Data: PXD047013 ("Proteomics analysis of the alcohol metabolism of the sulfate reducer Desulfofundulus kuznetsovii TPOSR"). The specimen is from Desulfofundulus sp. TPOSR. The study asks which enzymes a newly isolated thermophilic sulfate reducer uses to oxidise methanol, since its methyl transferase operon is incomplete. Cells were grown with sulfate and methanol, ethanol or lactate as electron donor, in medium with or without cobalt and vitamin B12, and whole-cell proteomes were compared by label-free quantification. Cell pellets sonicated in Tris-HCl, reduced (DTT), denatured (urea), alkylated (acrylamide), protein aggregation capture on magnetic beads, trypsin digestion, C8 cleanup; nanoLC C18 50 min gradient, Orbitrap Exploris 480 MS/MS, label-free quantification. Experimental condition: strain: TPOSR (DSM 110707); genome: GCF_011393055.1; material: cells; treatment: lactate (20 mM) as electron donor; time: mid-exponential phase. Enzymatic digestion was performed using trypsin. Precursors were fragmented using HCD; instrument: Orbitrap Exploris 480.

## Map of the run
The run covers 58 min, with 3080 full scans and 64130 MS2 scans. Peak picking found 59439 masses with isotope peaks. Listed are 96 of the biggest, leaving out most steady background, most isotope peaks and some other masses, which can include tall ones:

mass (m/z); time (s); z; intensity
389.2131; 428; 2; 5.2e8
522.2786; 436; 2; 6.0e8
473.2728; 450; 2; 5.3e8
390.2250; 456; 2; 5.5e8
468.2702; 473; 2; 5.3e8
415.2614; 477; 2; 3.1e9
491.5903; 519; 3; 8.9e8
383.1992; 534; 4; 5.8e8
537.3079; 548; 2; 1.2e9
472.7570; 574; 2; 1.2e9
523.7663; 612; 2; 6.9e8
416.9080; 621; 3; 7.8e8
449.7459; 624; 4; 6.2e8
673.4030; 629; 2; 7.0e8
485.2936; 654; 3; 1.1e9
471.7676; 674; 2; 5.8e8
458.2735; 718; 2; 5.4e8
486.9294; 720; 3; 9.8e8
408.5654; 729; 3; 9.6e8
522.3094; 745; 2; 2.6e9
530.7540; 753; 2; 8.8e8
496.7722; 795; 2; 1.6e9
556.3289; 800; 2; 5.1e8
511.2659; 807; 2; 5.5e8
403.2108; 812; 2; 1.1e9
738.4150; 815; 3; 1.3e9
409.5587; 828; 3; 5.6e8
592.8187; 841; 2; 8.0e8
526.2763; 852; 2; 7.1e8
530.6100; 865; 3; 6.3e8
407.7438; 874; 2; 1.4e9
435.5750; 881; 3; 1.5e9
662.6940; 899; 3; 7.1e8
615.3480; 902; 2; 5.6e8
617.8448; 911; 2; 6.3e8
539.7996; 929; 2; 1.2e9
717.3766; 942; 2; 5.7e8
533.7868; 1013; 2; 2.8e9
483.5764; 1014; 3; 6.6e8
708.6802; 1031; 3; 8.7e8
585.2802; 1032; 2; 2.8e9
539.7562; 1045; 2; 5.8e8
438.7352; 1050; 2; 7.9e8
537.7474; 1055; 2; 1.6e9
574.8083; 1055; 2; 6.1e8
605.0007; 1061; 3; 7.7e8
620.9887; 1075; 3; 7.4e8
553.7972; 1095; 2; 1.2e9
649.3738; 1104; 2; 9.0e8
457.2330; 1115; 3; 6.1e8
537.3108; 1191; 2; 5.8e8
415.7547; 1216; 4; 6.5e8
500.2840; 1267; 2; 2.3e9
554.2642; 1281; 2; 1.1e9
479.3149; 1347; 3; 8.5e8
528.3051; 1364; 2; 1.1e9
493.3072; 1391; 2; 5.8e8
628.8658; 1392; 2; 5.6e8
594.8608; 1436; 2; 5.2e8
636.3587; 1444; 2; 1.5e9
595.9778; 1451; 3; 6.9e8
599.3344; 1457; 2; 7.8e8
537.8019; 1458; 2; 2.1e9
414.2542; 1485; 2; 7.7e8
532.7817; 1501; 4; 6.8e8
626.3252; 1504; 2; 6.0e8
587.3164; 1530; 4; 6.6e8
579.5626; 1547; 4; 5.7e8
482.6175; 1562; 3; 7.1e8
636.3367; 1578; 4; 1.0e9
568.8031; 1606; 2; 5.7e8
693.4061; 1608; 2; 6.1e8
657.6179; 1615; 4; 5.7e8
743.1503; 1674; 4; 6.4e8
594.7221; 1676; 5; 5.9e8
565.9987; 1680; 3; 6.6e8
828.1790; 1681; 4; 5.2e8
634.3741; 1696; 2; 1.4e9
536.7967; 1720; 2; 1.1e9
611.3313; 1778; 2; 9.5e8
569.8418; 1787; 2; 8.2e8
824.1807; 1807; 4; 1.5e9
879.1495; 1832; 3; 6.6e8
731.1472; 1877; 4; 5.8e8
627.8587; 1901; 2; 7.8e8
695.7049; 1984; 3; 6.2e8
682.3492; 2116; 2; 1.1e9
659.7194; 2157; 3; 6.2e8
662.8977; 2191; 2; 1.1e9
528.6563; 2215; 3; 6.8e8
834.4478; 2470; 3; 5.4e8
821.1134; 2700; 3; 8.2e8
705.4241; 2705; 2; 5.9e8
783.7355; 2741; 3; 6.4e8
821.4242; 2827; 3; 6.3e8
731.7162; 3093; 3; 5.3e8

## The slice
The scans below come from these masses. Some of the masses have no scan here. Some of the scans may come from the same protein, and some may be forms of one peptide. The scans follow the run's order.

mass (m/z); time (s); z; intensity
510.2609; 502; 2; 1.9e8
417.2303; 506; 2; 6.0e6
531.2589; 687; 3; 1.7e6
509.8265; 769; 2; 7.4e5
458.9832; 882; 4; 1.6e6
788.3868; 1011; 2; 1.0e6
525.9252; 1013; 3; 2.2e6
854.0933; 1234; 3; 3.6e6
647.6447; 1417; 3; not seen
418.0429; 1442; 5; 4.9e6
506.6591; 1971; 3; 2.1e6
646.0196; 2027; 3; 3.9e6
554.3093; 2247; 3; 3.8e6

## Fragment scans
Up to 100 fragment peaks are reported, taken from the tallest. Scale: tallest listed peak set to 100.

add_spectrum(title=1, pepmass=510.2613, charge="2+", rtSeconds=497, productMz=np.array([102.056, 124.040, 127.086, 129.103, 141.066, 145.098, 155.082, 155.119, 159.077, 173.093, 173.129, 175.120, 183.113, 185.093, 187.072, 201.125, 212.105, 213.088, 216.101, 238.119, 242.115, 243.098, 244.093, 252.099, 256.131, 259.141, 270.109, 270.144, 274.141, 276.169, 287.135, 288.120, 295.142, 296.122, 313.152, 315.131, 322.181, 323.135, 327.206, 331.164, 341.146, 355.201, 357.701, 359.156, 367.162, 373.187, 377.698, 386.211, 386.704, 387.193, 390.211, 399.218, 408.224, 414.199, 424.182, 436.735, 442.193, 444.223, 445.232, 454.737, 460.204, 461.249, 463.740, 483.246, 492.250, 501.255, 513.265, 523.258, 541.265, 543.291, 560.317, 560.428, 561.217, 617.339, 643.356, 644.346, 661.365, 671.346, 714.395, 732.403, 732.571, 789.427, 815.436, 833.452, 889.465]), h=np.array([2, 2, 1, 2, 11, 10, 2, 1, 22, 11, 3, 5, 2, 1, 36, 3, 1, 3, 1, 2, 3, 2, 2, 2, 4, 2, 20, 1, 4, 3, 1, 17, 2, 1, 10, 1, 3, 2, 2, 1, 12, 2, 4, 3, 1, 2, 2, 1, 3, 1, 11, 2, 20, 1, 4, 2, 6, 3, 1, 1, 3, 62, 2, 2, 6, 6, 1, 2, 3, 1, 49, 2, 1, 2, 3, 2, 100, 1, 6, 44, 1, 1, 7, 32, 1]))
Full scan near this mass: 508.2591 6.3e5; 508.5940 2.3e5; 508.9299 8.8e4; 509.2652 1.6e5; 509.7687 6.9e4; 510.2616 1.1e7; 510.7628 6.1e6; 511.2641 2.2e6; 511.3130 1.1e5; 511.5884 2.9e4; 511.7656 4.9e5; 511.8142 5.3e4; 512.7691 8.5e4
Interpretation: GETATVANTR
ID confidence: near certain
Source protein: Thiamine thiazole synthase (thi4, A0A1M6K7G9, Desulfofundulus thermosubterraneus)
Labelled peaks: 102.056 -> imm(E) | 145.098 -> internal-TA-CO | 155.082 -> internal-TA-H2O | 159.077 -> a2 | 173.093 -> internal-TA | 173.129 -> internal-TV-CO | 175.120 -> y1 | 183.113 -> internal-TV-H2O | 187.072 -> b2 | 201.125 -> internal-TV | 216.101 -> internal-NT | 256.131 -> internal-TAT-H2O | 259.141 -> y2-NH3 | 270.109 -> b3-H2O | 274.141 -> internal-TAT | 276.169 -> y2 | 287.135 -> internal-ANT | 288.120 -> b3 | 322.181 -> y6-H2O++ | 331.164 -> a4 | 341.146 -> b4-H2O | 357.701 -> y7-H2O++ | 359.156 -> b4 | 373.187 -> y3-NH3 | 390.211 -> y3 | 408.224 -> y8-H2O++ | 442.193 -> b5-H2O | 444.223 -> y4-NH3 | 460.204 -> b5 | 461.249 -> y4 | 501.255 -> prec-H2O++ | 541.265 -> b6-H2O | 543.291 -> y5-NH3 | 560.317 -> y5 | 643.356 -> y6-H2O | 661.365 -> y6 | 714.395 -> y7-H2O | 732.403 -> y7 | 815.436 -> y8-H2O | 833.452 -> y8

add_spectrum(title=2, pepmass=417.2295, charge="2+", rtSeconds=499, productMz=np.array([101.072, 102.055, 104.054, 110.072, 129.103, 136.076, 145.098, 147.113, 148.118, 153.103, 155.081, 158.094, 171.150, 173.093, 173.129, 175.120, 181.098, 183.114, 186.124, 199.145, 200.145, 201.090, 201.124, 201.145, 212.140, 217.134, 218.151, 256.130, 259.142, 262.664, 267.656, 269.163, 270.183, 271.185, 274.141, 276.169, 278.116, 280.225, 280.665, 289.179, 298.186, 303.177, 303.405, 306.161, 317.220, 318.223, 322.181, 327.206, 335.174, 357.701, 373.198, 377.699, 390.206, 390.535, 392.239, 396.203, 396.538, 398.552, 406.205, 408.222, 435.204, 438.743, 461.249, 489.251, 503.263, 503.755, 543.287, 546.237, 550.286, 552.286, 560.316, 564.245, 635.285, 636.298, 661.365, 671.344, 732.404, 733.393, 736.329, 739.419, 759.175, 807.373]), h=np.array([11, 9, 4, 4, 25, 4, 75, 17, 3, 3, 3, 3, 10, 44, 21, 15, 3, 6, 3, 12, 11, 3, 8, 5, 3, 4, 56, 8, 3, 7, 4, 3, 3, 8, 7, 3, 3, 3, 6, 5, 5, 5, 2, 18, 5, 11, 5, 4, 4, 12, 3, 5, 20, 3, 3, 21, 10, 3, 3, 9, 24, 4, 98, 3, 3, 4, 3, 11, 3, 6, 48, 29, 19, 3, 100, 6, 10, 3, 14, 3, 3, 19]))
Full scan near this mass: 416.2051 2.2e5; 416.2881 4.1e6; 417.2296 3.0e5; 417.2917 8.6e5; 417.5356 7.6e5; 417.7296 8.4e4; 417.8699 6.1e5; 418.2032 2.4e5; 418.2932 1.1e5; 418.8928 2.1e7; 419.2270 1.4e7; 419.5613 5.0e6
Compared with scan 1, the neutral mass is about 186.06 Da lighter. Shared peaks include that scan's y1, y2, y3, y4, y5, y6 and y7. Shifted by that mass: scan 1's b4 to 173.093 (b2 here), b5 to 274.141 (b3 here).
Interpretation: TATVANTR
ID confidence: near certain
Source protein: Thiamine thiazole synthase (thi4, A0A1M6K7G9, Desulfofundulus thermosubterraneus)
Labelled peaks: 145.098 -> a2 | 155.081 -> b2-H2O | 158.094 -> y1-NH3 | 173.093 -> b2 | 173.129 -> internal-TV-CO | 175.120 -> y1 | 183.114 -> internal-TV-H2O | 201.124 -> internal-TV | 256.130 -> b3-H2O | 259.142 -> y2-NH3 | 274.141 -> b3 | 276.169 -> y2 | 280.665 -> y5++ | 322.181 -> y6-H2O++ | 357.701 -> y7-H2O++ | 390.206 -> y3 | 408.222 -> prec-H2O++ | 461.249 -> y4 | 543.287 -> y5-NH3 | 560.316 -> y5 | 661.365 -> y6 | 732.404 -> y7

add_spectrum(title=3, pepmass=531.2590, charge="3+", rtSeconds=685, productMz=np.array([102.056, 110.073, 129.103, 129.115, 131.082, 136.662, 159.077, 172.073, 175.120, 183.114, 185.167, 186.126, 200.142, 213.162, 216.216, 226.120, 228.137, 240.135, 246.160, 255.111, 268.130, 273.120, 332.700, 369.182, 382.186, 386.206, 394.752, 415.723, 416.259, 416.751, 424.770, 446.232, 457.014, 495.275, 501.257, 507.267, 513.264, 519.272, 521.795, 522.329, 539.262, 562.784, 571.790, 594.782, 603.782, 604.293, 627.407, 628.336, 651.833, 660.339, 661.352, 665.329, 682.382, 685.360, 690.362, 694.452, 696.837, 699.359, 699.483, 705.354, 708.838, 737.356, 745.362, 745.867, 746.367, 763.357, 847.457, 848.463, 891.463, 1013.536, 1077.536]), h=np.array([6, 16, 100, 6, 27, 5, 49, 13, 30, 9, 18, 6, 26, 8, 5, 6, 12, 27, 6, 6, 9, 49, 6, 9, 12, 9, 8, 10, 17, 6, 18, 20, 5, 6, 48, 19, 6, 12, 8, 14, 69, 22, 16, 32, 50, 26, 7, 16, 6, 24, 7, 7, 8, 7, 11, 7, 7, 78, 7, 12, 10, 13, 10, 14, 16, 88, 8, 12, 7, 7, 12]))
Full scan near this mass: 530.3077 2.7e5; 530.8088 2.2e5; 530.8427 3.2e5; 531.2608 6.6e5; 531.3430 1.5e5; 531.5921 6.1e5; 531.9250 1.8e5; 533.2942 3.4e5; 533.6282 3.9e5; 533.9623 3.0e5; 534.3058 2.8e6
Interpretation: TGNLEGEKPM(+15.99)W(+15.99)AAR
ID confidence: likely
Source protein: Thiamine thiazole synthase (thi4, A0A1M6K7G9, Desulfofundulus thermosubterraneus), if the peptide is right
Labelled peaks: 102.056 -> imm(E) | 129.115 -> imm(R) | 131.082 -> a2 | 159.077 -> b2 | 172.073 -> internal-GN | 175.120 -> y1 | 200.142 -> internal-NL-CO | 228.137 -> internal-NL | 246.160 -> y2 | 255.111 -> b3-H2O | 273.120 -> b3 | 369.182 -> b4-NH3 | 382.186 -> y6++ | 386.206 -> b4 | 446.232 -> y7++ | 501.257 -> y4-H2O | 507.267 -> y9-CH4SO++ | 519.272 -> y4 | 539.262 -> y9++ | 571.790 -> y10-CH4SO++ | 594.782 -> y10-H2O++ | 603.782 -> y10++ | 660.339 -> y11++ | 699.359 -> y6-CH4SO | 708.838 -> y12-NH3++ | 737.356 -> y13-NH3++ | 745.867 -> y13++ | 746.367 -> y13++ isotope | 763.357 -> y6 | 891.463 -> y7 | 1077.536 -> y9

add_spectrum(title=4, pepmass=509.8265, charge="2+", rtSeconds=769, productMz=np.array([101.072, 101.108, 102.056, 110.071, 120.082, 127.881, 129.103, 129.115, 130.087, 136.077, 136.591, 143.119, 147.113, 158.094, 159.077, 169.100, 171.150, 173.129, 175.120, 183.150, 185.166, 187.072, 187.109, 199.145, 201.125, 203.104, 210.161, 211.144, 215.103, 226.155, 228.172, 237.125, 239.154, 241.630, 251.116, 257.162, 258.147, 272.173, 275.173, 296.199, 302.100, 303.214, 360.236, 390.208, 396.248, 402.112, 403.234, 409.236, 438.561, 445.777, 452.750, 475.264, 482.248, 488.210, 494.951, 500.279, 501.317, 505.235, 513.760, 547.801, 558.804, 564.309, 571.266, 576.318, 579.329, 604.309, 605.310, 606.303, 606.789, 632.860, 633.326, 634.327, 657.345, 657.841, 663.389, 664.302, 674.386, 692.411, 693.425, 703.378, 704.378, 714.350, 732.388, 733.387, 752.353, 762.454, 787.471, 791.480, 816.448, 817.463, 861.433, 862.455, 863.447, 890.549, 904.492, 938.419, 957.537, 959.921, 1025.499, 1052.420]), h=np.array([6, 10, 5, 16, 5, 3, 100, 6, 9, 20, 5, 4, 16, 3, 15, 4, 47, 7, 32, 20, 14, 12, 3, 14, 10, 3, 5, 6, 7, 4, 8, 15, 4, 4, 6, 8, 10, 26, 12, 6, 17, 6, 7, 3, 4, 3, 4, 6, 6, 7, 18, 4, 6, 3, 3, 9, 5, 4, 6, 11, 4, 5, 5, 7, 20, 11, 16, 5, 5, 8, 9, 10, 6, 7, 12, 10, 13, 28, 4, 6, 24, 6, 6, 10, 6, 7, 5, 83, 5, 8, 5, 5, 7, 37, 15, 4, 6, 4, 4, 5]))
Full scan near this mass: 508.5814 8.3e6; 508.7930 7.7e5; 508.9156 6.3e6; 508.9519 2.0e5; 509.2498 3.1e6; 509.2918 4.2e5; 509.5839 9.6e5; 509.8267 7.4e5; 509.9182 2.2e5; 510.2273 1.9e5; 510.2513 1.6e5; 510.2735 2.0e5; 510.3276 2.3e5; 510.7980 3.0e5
Interpretation: KVVLFERK
ID confidence: near certain
Source protein: Thiamine thiazole synthase (thi4, A0A1M6K7G9, Desulfofundulus thermosubterraneus)
Labelled peaks: 101.108 -> a1 | 102.056 -> imm(E) | 120.082 -> imm(F) | 129.103 -> y1-H2O | 129.115 -> imm(R) | 130.087 -> y1-NH3 | 147.113 -> y1 | 210.161 -> b2-H2O | 211.144 -> b2-NH3 | 228.172 -> b2 | 303.214 -> y2 | 396.248 -> y6++ | 445.777 -> y7++ | 501.317 -> prec-NH3++ | 579.329 -> y4 | 692.411 -> y5 | 791.480 -> y6 | 890.549 -> y7

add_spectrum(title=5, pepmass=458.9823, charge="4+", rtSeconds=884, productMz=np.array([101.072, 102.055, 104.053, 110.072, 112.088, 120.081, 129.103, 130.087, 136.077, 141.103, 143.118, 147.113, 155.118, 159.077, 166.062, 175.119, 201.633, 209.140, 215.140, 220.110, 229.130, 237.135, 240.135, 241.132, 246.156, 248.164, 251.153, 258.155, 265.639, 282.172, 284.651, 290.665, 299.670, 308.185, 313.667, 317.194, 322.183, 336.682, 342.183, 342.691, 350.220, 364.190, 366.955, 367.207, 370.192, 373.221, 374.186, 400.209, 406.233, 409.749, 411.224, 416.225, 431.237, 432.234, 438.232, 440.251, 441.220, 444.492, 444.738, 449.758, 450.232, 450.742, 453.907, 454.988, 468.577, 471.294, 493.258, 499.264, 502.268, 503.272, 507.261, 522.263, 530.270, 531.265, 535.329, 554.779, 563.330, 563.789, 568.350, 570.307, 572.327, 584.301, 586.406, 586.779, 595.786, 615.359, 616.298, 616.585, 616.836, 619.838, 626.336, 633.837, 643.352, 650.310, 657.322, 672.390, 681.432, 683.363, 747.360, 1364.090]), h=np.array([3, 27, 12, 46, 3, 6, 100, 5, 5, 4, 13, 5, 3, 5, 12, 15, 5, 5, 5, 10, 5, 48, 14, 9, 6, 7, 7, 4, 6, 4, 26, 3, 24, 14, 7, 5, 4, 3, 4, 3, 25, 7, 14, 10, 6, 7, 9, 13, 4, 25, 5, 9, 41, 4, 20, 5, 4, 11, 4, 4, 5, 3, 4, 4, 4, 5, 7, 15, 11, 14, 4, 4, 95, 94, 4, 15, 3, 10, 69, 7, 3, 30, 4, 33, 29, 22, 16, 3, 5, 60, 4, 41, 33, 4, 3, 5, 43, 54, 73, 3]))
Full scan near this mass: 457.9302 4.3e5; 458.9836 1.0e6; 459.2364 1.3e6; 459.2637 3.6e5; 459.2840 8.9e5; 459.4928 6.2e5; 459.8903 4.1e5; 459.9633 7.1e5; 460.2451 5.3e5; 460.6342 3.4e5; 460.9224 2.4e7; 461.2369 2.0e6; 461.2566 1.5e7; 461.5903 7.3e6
Interpretation: TRTGNLEGEKPM(+15.99)WAAR
ID confidence: near certain
Source protein: Thiamine thiazole synthase (thi4, A0A1M6K7G9, Desulfofundulus thermosubterraneus)
Labelled peaks: 102.055 -> imm(E) | 104.053 -> imm(M) | 112.088 -> imm(R-NH3) | 175.119 -> y1 | 229.130 -> y2-NH3 | 241.132 -> b2-NH3 | 246.156 -> y2 | 258.155 -> b2 | 265.639 -> b5++ | 313.667 -> b6-NH3++ | 317.194 -> y3 | 322.183 -> b6++ | 342.183 -> y6-CH4SO++ | 374.186 -> y6++ | 406.233 -> y7-CH4SO++ | 416.225 -> b4 | 438.232 -> y7++ | 499.264 -> y9-CH4SO++ | 503.272 -> y4 | 522.263 -> y9-H2O++ | 530.270 -> b5 | 531.265 -> y9++ | 563.789 -> y10-CH4SO++ | 586.779 -> y10-H2O++ | 595.786 -> y10++ | 615.359 -> a6 | 643.352 -> b6 | 650.310 -> y5 | 683.363 -> y6-CH4SO | 747.360 -> y6

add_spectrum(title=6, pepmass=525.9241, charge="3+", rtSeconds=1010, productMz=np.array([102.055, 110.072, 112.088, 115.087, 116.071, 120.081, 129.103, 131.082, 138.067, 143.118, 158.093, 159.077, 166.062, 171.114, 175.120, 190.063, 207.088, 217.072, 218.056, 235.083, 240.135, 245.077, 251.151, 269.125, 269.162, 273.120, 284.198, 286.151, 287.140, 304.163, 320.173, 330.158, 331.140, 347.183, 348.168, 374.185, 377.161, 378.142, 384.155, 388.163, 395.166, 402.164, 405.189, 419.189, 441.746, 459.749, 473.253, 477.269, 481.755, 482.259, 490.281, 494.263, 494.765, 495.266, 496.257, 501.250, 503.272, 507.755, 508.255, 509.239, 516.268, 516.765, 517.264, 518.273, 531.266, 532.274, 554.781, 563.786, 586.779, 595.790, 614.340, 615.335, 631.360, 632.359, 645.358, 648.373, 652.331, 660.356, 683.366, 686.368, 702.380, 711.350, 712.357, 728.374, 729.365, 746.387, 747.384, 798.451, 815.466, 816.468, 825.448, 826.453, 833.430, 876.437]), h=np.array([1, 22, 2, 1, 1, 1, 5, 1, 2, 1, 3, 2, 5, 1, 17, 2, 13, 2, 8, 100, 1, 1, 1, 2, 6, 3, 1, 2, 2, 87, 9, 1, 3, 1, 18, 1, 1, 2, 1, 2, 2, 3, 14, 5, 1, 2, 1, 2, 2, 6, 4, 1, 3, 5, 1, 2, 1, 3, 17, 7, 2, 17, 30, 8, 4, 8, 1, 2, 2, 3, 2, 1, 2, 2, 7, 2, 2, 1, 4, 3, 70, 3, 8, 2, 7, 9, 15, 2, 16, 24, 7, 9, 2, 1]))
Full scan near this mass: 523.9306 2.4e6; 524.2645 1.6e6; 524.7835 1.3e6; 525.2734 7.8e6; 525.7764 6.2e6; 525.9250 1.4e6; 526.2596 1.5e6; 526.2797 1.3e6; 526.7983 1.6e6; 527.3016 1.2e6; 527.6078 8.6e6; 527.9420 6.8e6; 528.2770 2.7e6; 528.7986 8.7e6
Relative to scan 5, the neutral mass is about 257.15 Da lighter. Recurring here: that scan's y1, y4, y6++, y9++ and y10++. Shifted by that mass: that scan's b4 to 159.077 (b2 here), b5 to 273.120 (b3 here).
Interpretation: TGNLEGEKPM(+15.99)WAAR
ID confidence: very likely
Source protein: Thiamine thiazole synthase (thi4, A0A1M6K7G9, Desulfofundulus thermosubterraneus)
Labelled peaks: 102.055 -> imm(E) | 112.088 -> imm(R-NH3) | 131.082 -> a2 | 158.093 -> y1-NH3 | 159.077 -> b2 | 175.120 -> y1 | 273.120 -> b3 | 374.185 -> y6++ | 503.272 -> y4 | 531.266 -> y9++ | 563.786 -> y10-CH4SO++ | 586.779 -> y10-H2O++ | 595.790 -> y10++ | 652.331 -> y11++ | 683.366 -> y6-CH4SO

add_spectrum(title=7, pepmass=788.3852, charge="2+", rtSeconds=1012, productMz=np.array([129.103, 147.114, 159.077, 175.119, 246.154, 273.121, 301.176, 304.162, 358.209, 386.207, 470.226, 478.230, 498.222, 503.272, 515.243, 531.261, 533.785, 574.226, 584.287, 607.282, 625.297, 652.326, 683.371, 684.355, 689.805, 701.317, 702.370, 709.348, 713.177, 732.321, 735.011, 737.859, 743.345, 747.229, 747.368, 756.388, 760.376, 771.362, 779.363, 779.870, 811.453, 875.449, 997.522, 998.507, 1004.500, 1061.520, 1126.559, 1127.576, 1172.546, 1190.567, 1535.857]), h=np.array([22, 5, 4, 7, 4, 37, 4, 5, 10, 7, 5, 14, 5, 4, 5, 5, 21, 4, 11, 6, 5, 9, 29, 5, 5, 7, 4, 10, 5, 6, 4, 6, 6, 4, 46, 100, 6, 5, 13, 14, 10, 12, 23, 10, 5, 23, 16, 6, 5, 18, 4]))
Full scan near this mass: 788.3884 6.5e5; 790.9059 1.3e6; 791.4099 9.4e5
Same neutral mass as scan 6, at another charge and at about the same time. The peaks in common include that scan's b2, b3, y1, y4, y9++ and y11++.
Interpretation: TGNLEGEKPM(+15.99)WAAR
ID confidence: near certain
Source protein: Thiamine thiazole synthase (thi4, A0A1M6K7G9, Desulfofundulus thermosubterraneus)
Labelled peaks: 159.077 -> b2 | 175.119 -> y1 | 246.154 -> y2 | 273.121 -> b3 | 358.209 -> a4 | 386.207 -> b4 | 498.222 -> b5-NH3 | 503.272 -> y4 | 515.243 -> b5 | 531.261 -> y9++ | 652.326 -> y11++ | 701.317 -> b7 | 709.348 -> y12++ | 737.859 -> y13++ | 747.368 -> y6 | 756.388 -> prec-CH4SO++ | 779.363 -> prec-H2O++ | 779.870 -> prec-NH3++ | 811.453 -> y7-CH4SO | 875.449 -> y7 | 997.522 -> y9-CH4SO | 1004.500 -> y8 | 1061.520 -> y9 | 1126.559 -> y10-CH4SO | 1172.546 -> y10-H2O | 1190.567 -> y10

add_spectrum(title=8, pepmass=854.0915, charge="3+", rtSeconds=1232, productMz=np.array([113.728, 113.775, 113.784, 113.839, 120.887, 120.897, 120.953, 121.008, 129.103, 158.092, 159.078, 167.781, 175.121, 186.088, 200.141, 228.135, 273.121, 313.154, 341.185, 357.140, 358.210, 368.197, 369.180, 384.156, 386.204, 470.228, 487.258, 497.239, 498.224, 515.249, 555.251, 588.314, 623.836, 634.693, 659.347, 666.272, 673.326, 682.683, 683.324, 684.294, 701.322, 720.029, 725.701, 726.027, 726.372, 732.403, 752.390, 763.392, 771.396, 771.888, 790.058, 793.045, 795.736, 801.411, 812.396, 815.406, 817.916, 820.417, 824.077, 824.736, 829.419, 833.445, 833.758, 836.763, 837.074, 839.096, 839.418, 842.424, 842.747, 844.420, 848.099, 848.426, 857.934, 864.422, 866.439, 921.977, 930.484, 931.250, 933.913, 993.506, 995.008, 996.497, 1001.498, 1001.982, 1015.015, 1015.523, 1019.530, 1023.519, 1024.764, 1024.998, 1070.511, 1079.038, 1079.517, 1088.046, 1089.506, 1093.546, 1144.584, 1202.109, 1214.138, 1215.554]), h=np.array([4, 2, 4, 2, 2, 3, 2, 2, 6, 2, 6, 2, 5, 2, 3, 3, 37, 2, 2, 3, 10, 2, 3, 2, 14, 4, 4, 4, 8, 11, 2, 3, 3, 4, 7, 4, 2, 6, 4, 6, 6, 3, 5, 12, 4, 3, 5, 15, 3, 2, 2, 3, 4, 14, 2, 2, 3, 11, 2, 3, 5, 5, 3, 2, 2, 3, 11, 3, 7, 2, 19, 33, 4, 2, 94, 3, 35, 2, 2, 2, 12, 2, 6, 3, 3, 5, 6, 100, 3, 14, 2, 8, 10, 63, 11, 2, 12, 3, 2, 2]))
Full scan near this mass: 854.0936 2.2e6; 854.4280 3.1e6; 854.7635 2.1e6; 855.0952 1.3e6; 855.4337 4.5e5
Against scan 1, this peptide measures about 1540.74 Da heavier. Recurring here: that scan's y1, y7 and y8.
Interpretation: TGNLEGEKPMWAARGETATVANTR
ID confidence: near certain
Source protein: Thiamine thiazole synthase (thi4, A0A1M6K7G9, Desulfofundulus thermosubterraneus)
Labelled peaks: 158.092 -> y1-NH3 | 159.078 -> b2 | 175.121 -> y1 | 186.088 -> internal-AN | 200.141 -> internal-NL-CO | 228.135 -> internal-NL | 273.121 -> b3 | 358.210 -> a4 | 368.197 -> b4-H2O | 369.180 -> b4-NH3 | 386.204 -> b4 | 487.258 -> a5 | 497.239 -> b5-H2O | 498.224 -> b5-NH3 | 515.249 -> b5 | 555.251 -> b6-NH3 | 588.314 -> y11++ | 623.836 -> y12++ | 659.347 -> y13++ | 684.294 -> b7-NH3 | 701.322 -> b7 | 732.403 -> y7 | 752.390 -> y14++ | 763.392 -> y21+++ | 771.396 -> b14++ | 801.411 -> a8 | 812.396 -> b8-NH3 | 817.916 -> y15++ | 820.417 -> y23+++ | 829.419 -> b8 | 833.445 -> y8 | 848.099 -> prec-H2O+++ | 848.426 -> prec-NH3+++ | 857.934 -> y16-NH3++ | 864.422 -> b16++ | 866.439 -> y16++ | 921.977 -> y17-NH3++ | 930.484 -> y17++ | 995.008 -> y18++ | 1001.498 -> y10-H2O | 1015.015 -> y19-NH3++ | 1015.523 -> y19-NH3++ isotope | 1019.530 -> y10 | 1023.519 -> y19++ | 1079.038 -> y20-H2O++ | 1079.517 -> y20-NH3++ | 1088.046 -> y20++ | 1144.584 -> y21++

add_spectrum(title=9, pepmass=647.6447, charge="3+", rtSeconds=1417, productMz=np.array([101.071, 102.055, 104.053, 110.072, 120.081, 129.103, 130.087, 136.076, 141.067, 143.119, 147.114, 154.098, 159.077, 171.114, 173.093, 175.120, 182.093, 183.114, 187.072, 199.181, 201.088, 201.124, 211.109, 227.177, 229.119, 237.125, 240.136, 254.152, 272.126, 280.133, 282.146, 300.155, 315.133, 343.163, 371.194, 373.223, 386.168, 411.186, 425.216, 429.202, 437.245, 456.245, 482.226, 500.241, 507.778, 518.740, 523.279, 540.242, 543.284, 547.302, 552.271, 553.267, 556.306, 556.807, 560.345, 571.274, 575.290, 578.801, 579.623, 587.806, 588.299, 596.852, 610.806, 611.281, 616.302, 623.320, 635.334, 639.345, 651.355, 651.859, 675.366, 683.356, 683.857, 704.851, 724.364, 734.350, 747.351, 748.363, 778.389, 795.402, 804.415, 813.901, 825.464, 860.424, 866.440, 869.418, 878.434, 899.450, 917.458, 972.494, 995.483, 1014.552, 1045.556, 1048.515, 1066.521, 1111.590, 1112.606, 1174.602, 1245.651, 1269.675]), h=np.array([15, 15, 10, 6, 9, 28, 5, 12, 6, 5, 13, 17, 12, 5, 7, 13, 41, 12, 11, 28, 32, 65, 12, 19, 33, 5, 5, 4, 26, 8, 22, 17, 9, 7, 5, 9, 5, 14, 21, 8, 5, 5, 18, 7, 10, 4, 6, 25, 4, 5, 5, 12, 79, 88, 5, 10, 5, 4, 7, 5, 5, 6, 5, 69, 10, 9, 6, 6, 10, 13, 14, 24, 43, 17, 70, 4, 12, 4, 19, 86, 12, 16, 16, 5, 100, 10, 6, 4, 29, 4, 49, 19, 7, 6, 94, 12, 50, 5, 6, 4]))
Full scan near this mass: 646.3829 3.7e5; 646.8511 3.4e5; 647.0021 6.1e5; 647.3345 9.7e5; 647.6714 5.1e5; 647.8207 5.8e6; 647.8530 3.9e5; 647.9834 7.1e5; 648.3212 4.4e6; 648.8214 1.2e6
Interpretation: no reliable match
Some peaks fit a peptide that may have been co-isolated: EVAEAALADYSR, charge 2, m/z 647.82; its peaks: 175.120 -> y1 | 229.119 -> b2 | 300.155 -> b3 | 425.216 -> y3 | 540.242 -> y4 | 571.274 -> b6 | 611.281 -> y5 | 724.364 -> y6 | 795.402 -> y7 | 866.440 -> y8 | 995.483 -> y9 | 1066.521 -> y10

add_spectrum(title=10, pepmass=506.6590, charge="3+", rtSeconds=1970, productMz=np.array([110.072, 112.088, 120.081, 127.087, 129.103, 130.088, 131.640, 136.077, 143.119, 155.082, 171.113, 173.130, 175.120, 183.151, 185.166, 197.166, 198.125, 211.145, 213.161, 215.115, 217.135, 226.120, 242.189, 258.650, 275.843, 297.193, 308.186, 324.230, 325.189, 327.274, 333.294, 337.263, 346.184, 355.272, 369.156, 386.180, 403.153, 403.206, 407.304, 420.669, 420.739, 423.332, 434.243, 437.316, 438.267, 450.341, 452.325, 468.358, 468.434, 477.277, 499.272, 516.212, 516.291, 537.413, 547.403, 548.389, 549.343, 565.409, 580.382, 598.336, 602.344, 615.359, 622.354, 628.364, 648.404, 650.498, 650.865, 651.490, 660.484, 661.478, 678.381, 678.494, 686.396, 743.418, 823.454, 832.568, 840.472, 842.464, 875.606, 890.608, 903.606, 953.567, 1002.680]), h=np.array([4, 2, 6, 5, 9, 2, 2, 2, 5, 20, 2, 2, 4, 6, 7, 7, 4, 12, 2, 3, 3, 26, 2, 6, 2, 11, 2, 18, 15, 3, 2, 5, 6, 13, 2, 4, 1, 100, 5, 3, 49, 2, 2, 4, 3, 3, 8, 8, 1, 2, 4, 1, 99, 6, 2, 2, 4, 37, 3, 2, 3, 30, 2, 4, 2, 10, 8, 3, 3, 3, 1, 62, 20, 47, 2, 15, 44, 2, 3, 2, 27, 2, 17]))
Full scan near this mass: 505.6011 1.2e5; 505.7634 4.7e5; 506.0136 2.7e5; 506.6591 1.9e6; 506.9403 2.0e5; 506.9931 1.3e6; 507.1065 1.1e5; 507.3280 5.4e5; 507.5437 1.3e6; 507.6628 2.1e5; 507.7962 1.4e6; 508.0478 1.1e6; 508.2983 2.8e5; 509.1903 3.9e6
Interpretation: KLLPLLPGAVIGNGR
ID confidence: near certain
Source protein: Oligosaccharide amylase (SAMN02745219_01329, A0A1M6EYI8, Desulfofundulus thermosubterraneus)
Labelled peaks: 112.088 -> imm(R-NH3) | 127.087 -> internal-PG-CO | 143.119 -> internal-AV-CO | 155.082 -> internal-PG | 171.113 -> internal-AV | 175.120 -> y1 | 183.151 -> internal-LP-CO | 185.166 -> internal-VI-CO | 211.145 -> internal-LP | 213.161 -> internal-VI | 215.115 -> y2-NH3 | 226.120 -> internal-PGA | 242.189 -> b2 | 258.650 -> y5++ | 308.186 -> y6++ | 324.230 -> internal-LLP | 325.189 -> internal-PGAV | 327.274 -> a3 | 337.263 -> b3-H2O | 346.184 -> y3 | 355.272 -> b3 | 386.180 -> y4-NH3 | 403.206 -> y4 | 420.739 -> y9++ | 437.316 -> internal-LLPL | 452.325 -> b4 | 477.277 -> y10++ | 516.291 -> y5 | 537.413 -> a5 | 547.403 -> b5-H2O | 548.389 -> b5-NH3 | 549.343 -> internal-PLLPGA | 565.409 -> b5 | 598.336 -> y6-NH3 | 615.359 -> y6 | 650.498 -> a6 | 660.484 -> b6-H2O | 678.494 -> b6 | 686.396 -> y7 | 743.418 -> y8 | 832.568 -> b8 | 840.472 -> y9 | 875.606 -> a9 | 903.606 -> b9 | 1002.680 -> b10

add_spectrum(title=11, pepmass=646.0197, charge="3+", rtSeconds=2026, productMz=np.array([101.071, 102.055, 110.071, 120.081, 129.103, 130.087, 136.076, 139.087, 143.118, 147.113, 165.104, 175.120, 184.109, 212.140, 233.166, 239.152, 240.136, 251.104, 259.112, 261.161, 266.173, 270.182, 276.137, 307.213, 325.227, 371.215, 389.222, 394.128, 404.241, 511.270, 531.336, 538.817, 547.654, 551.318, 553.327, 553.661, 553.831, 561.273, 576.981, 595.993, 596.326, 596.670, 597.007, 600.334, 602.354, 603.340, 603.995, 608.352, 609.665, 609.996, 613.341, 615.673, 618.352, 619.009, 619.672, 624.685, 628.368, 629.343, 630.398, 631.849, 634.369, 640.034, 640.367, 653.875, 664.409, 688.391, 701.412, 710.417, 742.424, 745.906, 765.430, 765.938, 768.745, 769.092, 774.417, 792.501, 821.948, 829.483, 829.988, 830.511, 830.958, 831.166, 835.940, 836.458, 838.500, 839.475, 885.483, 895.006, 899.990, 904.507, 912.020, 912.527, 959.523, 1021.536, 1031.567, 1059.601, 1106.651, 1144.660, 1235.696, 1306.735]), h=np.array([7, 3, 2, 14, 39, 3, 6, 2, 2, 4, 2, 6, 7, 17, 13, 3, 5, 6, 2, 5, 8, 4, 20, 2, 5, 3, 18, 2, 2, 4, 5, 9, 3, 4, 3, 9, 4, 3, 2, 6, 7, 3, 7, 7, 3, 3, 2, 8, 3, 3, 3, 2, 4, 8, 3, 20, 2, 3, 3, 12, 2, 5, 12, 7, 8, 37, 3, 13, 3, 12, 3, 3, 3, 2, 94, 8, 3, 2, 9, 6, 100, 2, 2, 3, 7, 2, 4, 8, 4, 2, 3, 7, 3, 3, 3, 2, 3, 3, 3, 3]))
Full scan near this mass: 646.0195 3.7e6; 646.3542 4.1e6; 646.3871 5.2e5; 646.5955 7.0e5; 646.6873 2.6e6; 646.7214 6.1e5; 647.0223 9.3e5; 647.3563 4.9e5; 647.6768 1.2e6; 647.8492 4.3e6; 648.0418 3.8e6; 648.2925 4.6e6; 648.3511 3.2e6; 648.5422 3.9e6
Interpretation: M(+15.99)KLGDLGEFGIIDRLSR
ID confidence: near certain
Source protein: Thiamine-monophosphate kinase (thiL, A0A1M6JM03, Desulfofundulus thermosubterraneus)
Labelled peaks: 102.055 -> imm(E) | 120.081 -> imm(F) | 175.120 -> y1 | 212.140 -> b2-CH4SO | 259.112 -> b2-NH3 | 266.173 -> y4++ | 276.137 -> b2 | 325.227 -> b3-CH4SO | 371.215 -> b3-H2O | 389.222 -> b3 | 531.336 -> y4 | 538.817 -> y9++ | 561.273 -> b5 | 597.007 -> y16+++ | 603.340 -> y10++ | 624.685 -> prec-CH4SO+++ | 629.343 -> y5-NH3 | 631.849 -> y11++ | 688.391 -> y12++ | 742.424 -> y6-NH3 | 745.906 -> y13++ | 774.417 -> y14++ | 821.948 -> y15-H2O++ | 830.958 -> y15++ | 895.006 -> y16++ | 912.527 -> y8-NH3 | 1059.601 -> y9-NH3

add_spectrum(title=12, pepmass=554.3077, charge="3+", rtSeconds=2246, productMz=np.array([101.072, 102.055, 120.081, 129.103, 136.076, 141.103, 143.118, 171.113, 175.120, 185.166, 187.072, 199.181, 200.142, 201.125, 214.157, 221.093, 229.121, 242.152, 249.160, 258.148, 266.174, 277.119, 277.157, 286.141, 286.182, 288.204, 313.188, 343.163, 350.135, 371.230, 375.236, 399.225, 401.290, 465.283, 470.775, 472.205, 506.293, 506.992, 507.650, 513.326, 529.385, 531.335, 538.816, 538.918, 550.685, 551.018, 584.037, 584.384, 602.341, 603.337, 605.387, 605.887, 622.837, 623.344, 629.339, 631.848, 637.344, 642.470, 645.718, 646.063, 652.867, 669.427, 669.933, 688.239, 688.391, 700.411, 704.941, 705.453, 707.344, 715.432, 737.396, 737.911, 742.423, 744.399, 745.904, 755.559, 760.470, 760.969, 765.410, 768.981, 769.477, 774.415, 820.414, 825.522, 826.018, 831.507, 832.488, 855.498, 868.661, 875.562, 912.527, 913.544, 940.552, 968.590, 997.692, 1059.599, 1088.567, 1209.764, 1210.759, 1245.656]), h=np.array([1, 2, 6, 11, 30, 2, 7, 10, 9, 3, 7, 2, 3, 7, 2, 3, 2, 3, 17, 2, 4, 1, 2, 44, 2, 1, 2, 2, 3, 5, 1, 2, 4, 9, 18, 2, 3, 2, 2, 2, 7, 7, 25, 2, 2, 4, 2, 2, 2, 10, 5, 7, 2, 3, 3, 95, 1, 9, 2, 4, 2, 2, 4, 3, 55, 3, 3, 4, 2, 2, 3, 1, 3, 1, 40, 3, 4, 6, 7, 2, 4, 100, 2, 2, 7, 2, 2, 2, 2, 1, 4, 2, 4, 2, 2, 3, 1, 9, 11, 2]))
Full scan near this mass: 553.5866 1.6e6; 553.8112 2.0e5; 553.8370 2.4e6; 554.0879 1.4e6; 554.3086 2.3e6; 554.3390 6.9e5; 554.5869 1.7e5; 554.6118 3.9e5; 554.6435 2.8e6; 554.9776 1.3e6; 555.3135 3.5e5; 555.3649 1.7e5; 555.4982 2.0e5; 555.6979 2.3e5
Relative to scan 11, the neutral mass is about 275.14 Da lighter. The peaks in common include that scan's y4, y4++, y9++, y10++, y11++, y12++, y13++ and y14++. Moved by the same mass: that scan's b5 to 286.141 (b3 here).
Interpretation: LGDLGEFGIIDRLSR
ID confidence: near certain
Source protein: Thiamine-monophosphate kinase (thiL, A0A1M6JM03, Desulfofundulus thermosubterraneus)
Labelled peaks: 102.055 -> imm(E) | 120.081 -> imm(F) | 143.118 -> a2 | 171.113 -> b2 | 175.120 -> y1 | 187.072 -> internal-GE | 201.125 -> internal-LS | 229.121 -> internal-DL | 258.148 -> a3 | 266.174 -> y4++ | 277.119 -> internal-EF | 286.141 -> b3 | 343.163 -> internal-GDLG | 371.230 -> a4 | 375.236 -> y3 | 399.225 -> b4 | 465.283 -> y8++ | 513.326 -> y4-H2O | 531.335 -> y4 | 538.816 -> y9++ | 603.337 -> y10++ | 622.837 -> y11-H2O++ | 623.344 -> y11-H2O++ isotope | 629.339 -> y5-NH3 | 631.848 -> y11++ | 688.391 -> y12++ | 737.396 -> y13-NH3++ | 742.423 -> y6-NH3 | 745.904 -> y13++ | 765.410 -> y14-H2O++ | 774.415 -> y14++ | 912.527 -> y8-NH3 | 1059.599 -> y9-NH3 | 1245.656 -> y11-NH3

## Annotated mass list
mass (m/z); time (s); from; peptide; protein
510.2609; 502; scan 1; GETATVANTR; thi4
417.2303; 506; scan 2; TATVANTR; thi4
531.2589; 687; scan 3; TGNLEGEKPM(+15.99)W(+15.99)AAR (uncertain); thi4, if the peptide is right
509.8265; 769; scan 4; KVVLFERK; thi4
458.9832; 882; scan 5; TRTGNLEGEKPM(+15.99)WAAR; thi4
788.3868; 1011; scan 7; TGNLEGEKPM(+15.99)WAAR; thi4
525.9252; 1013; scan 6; TGNLEGEKPM(+15.99)WAAR; thi4
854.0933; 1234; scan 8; TGNLEGEKPMWAARGETATVANTR; thi4
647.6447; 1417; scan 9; unknown; -
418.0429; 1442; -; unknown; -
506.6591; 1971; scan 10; KLLPLLPGAVIGNGR; Oligosaccharide amylase (A0A1M6EYI8)
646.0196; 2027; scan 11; M(+15.99)KLGDLGEFGIIDRLSR; thiL
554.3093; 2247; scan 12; LGDLGEFGIIDRLSR; thiL

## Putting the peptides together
- Scans 1, 2, 4, 5, 6, 7 and 8: 6 peptides of Thiamine thiazole synthase (thi4, A0A1M6K7G9, Desulfofundulus thermosubterraneus). These scans cover residues 50-57 and 188-213 of its 257 residues. Scan 3 may belong here too.
- Scans 11 and 12: 2 peptides of Thiamine-monophosphate kinase (thiL, A0A1M6JM03, Desulfofundulus thermosubterraneus). These scans cover residues 1-17 of its 335 residues.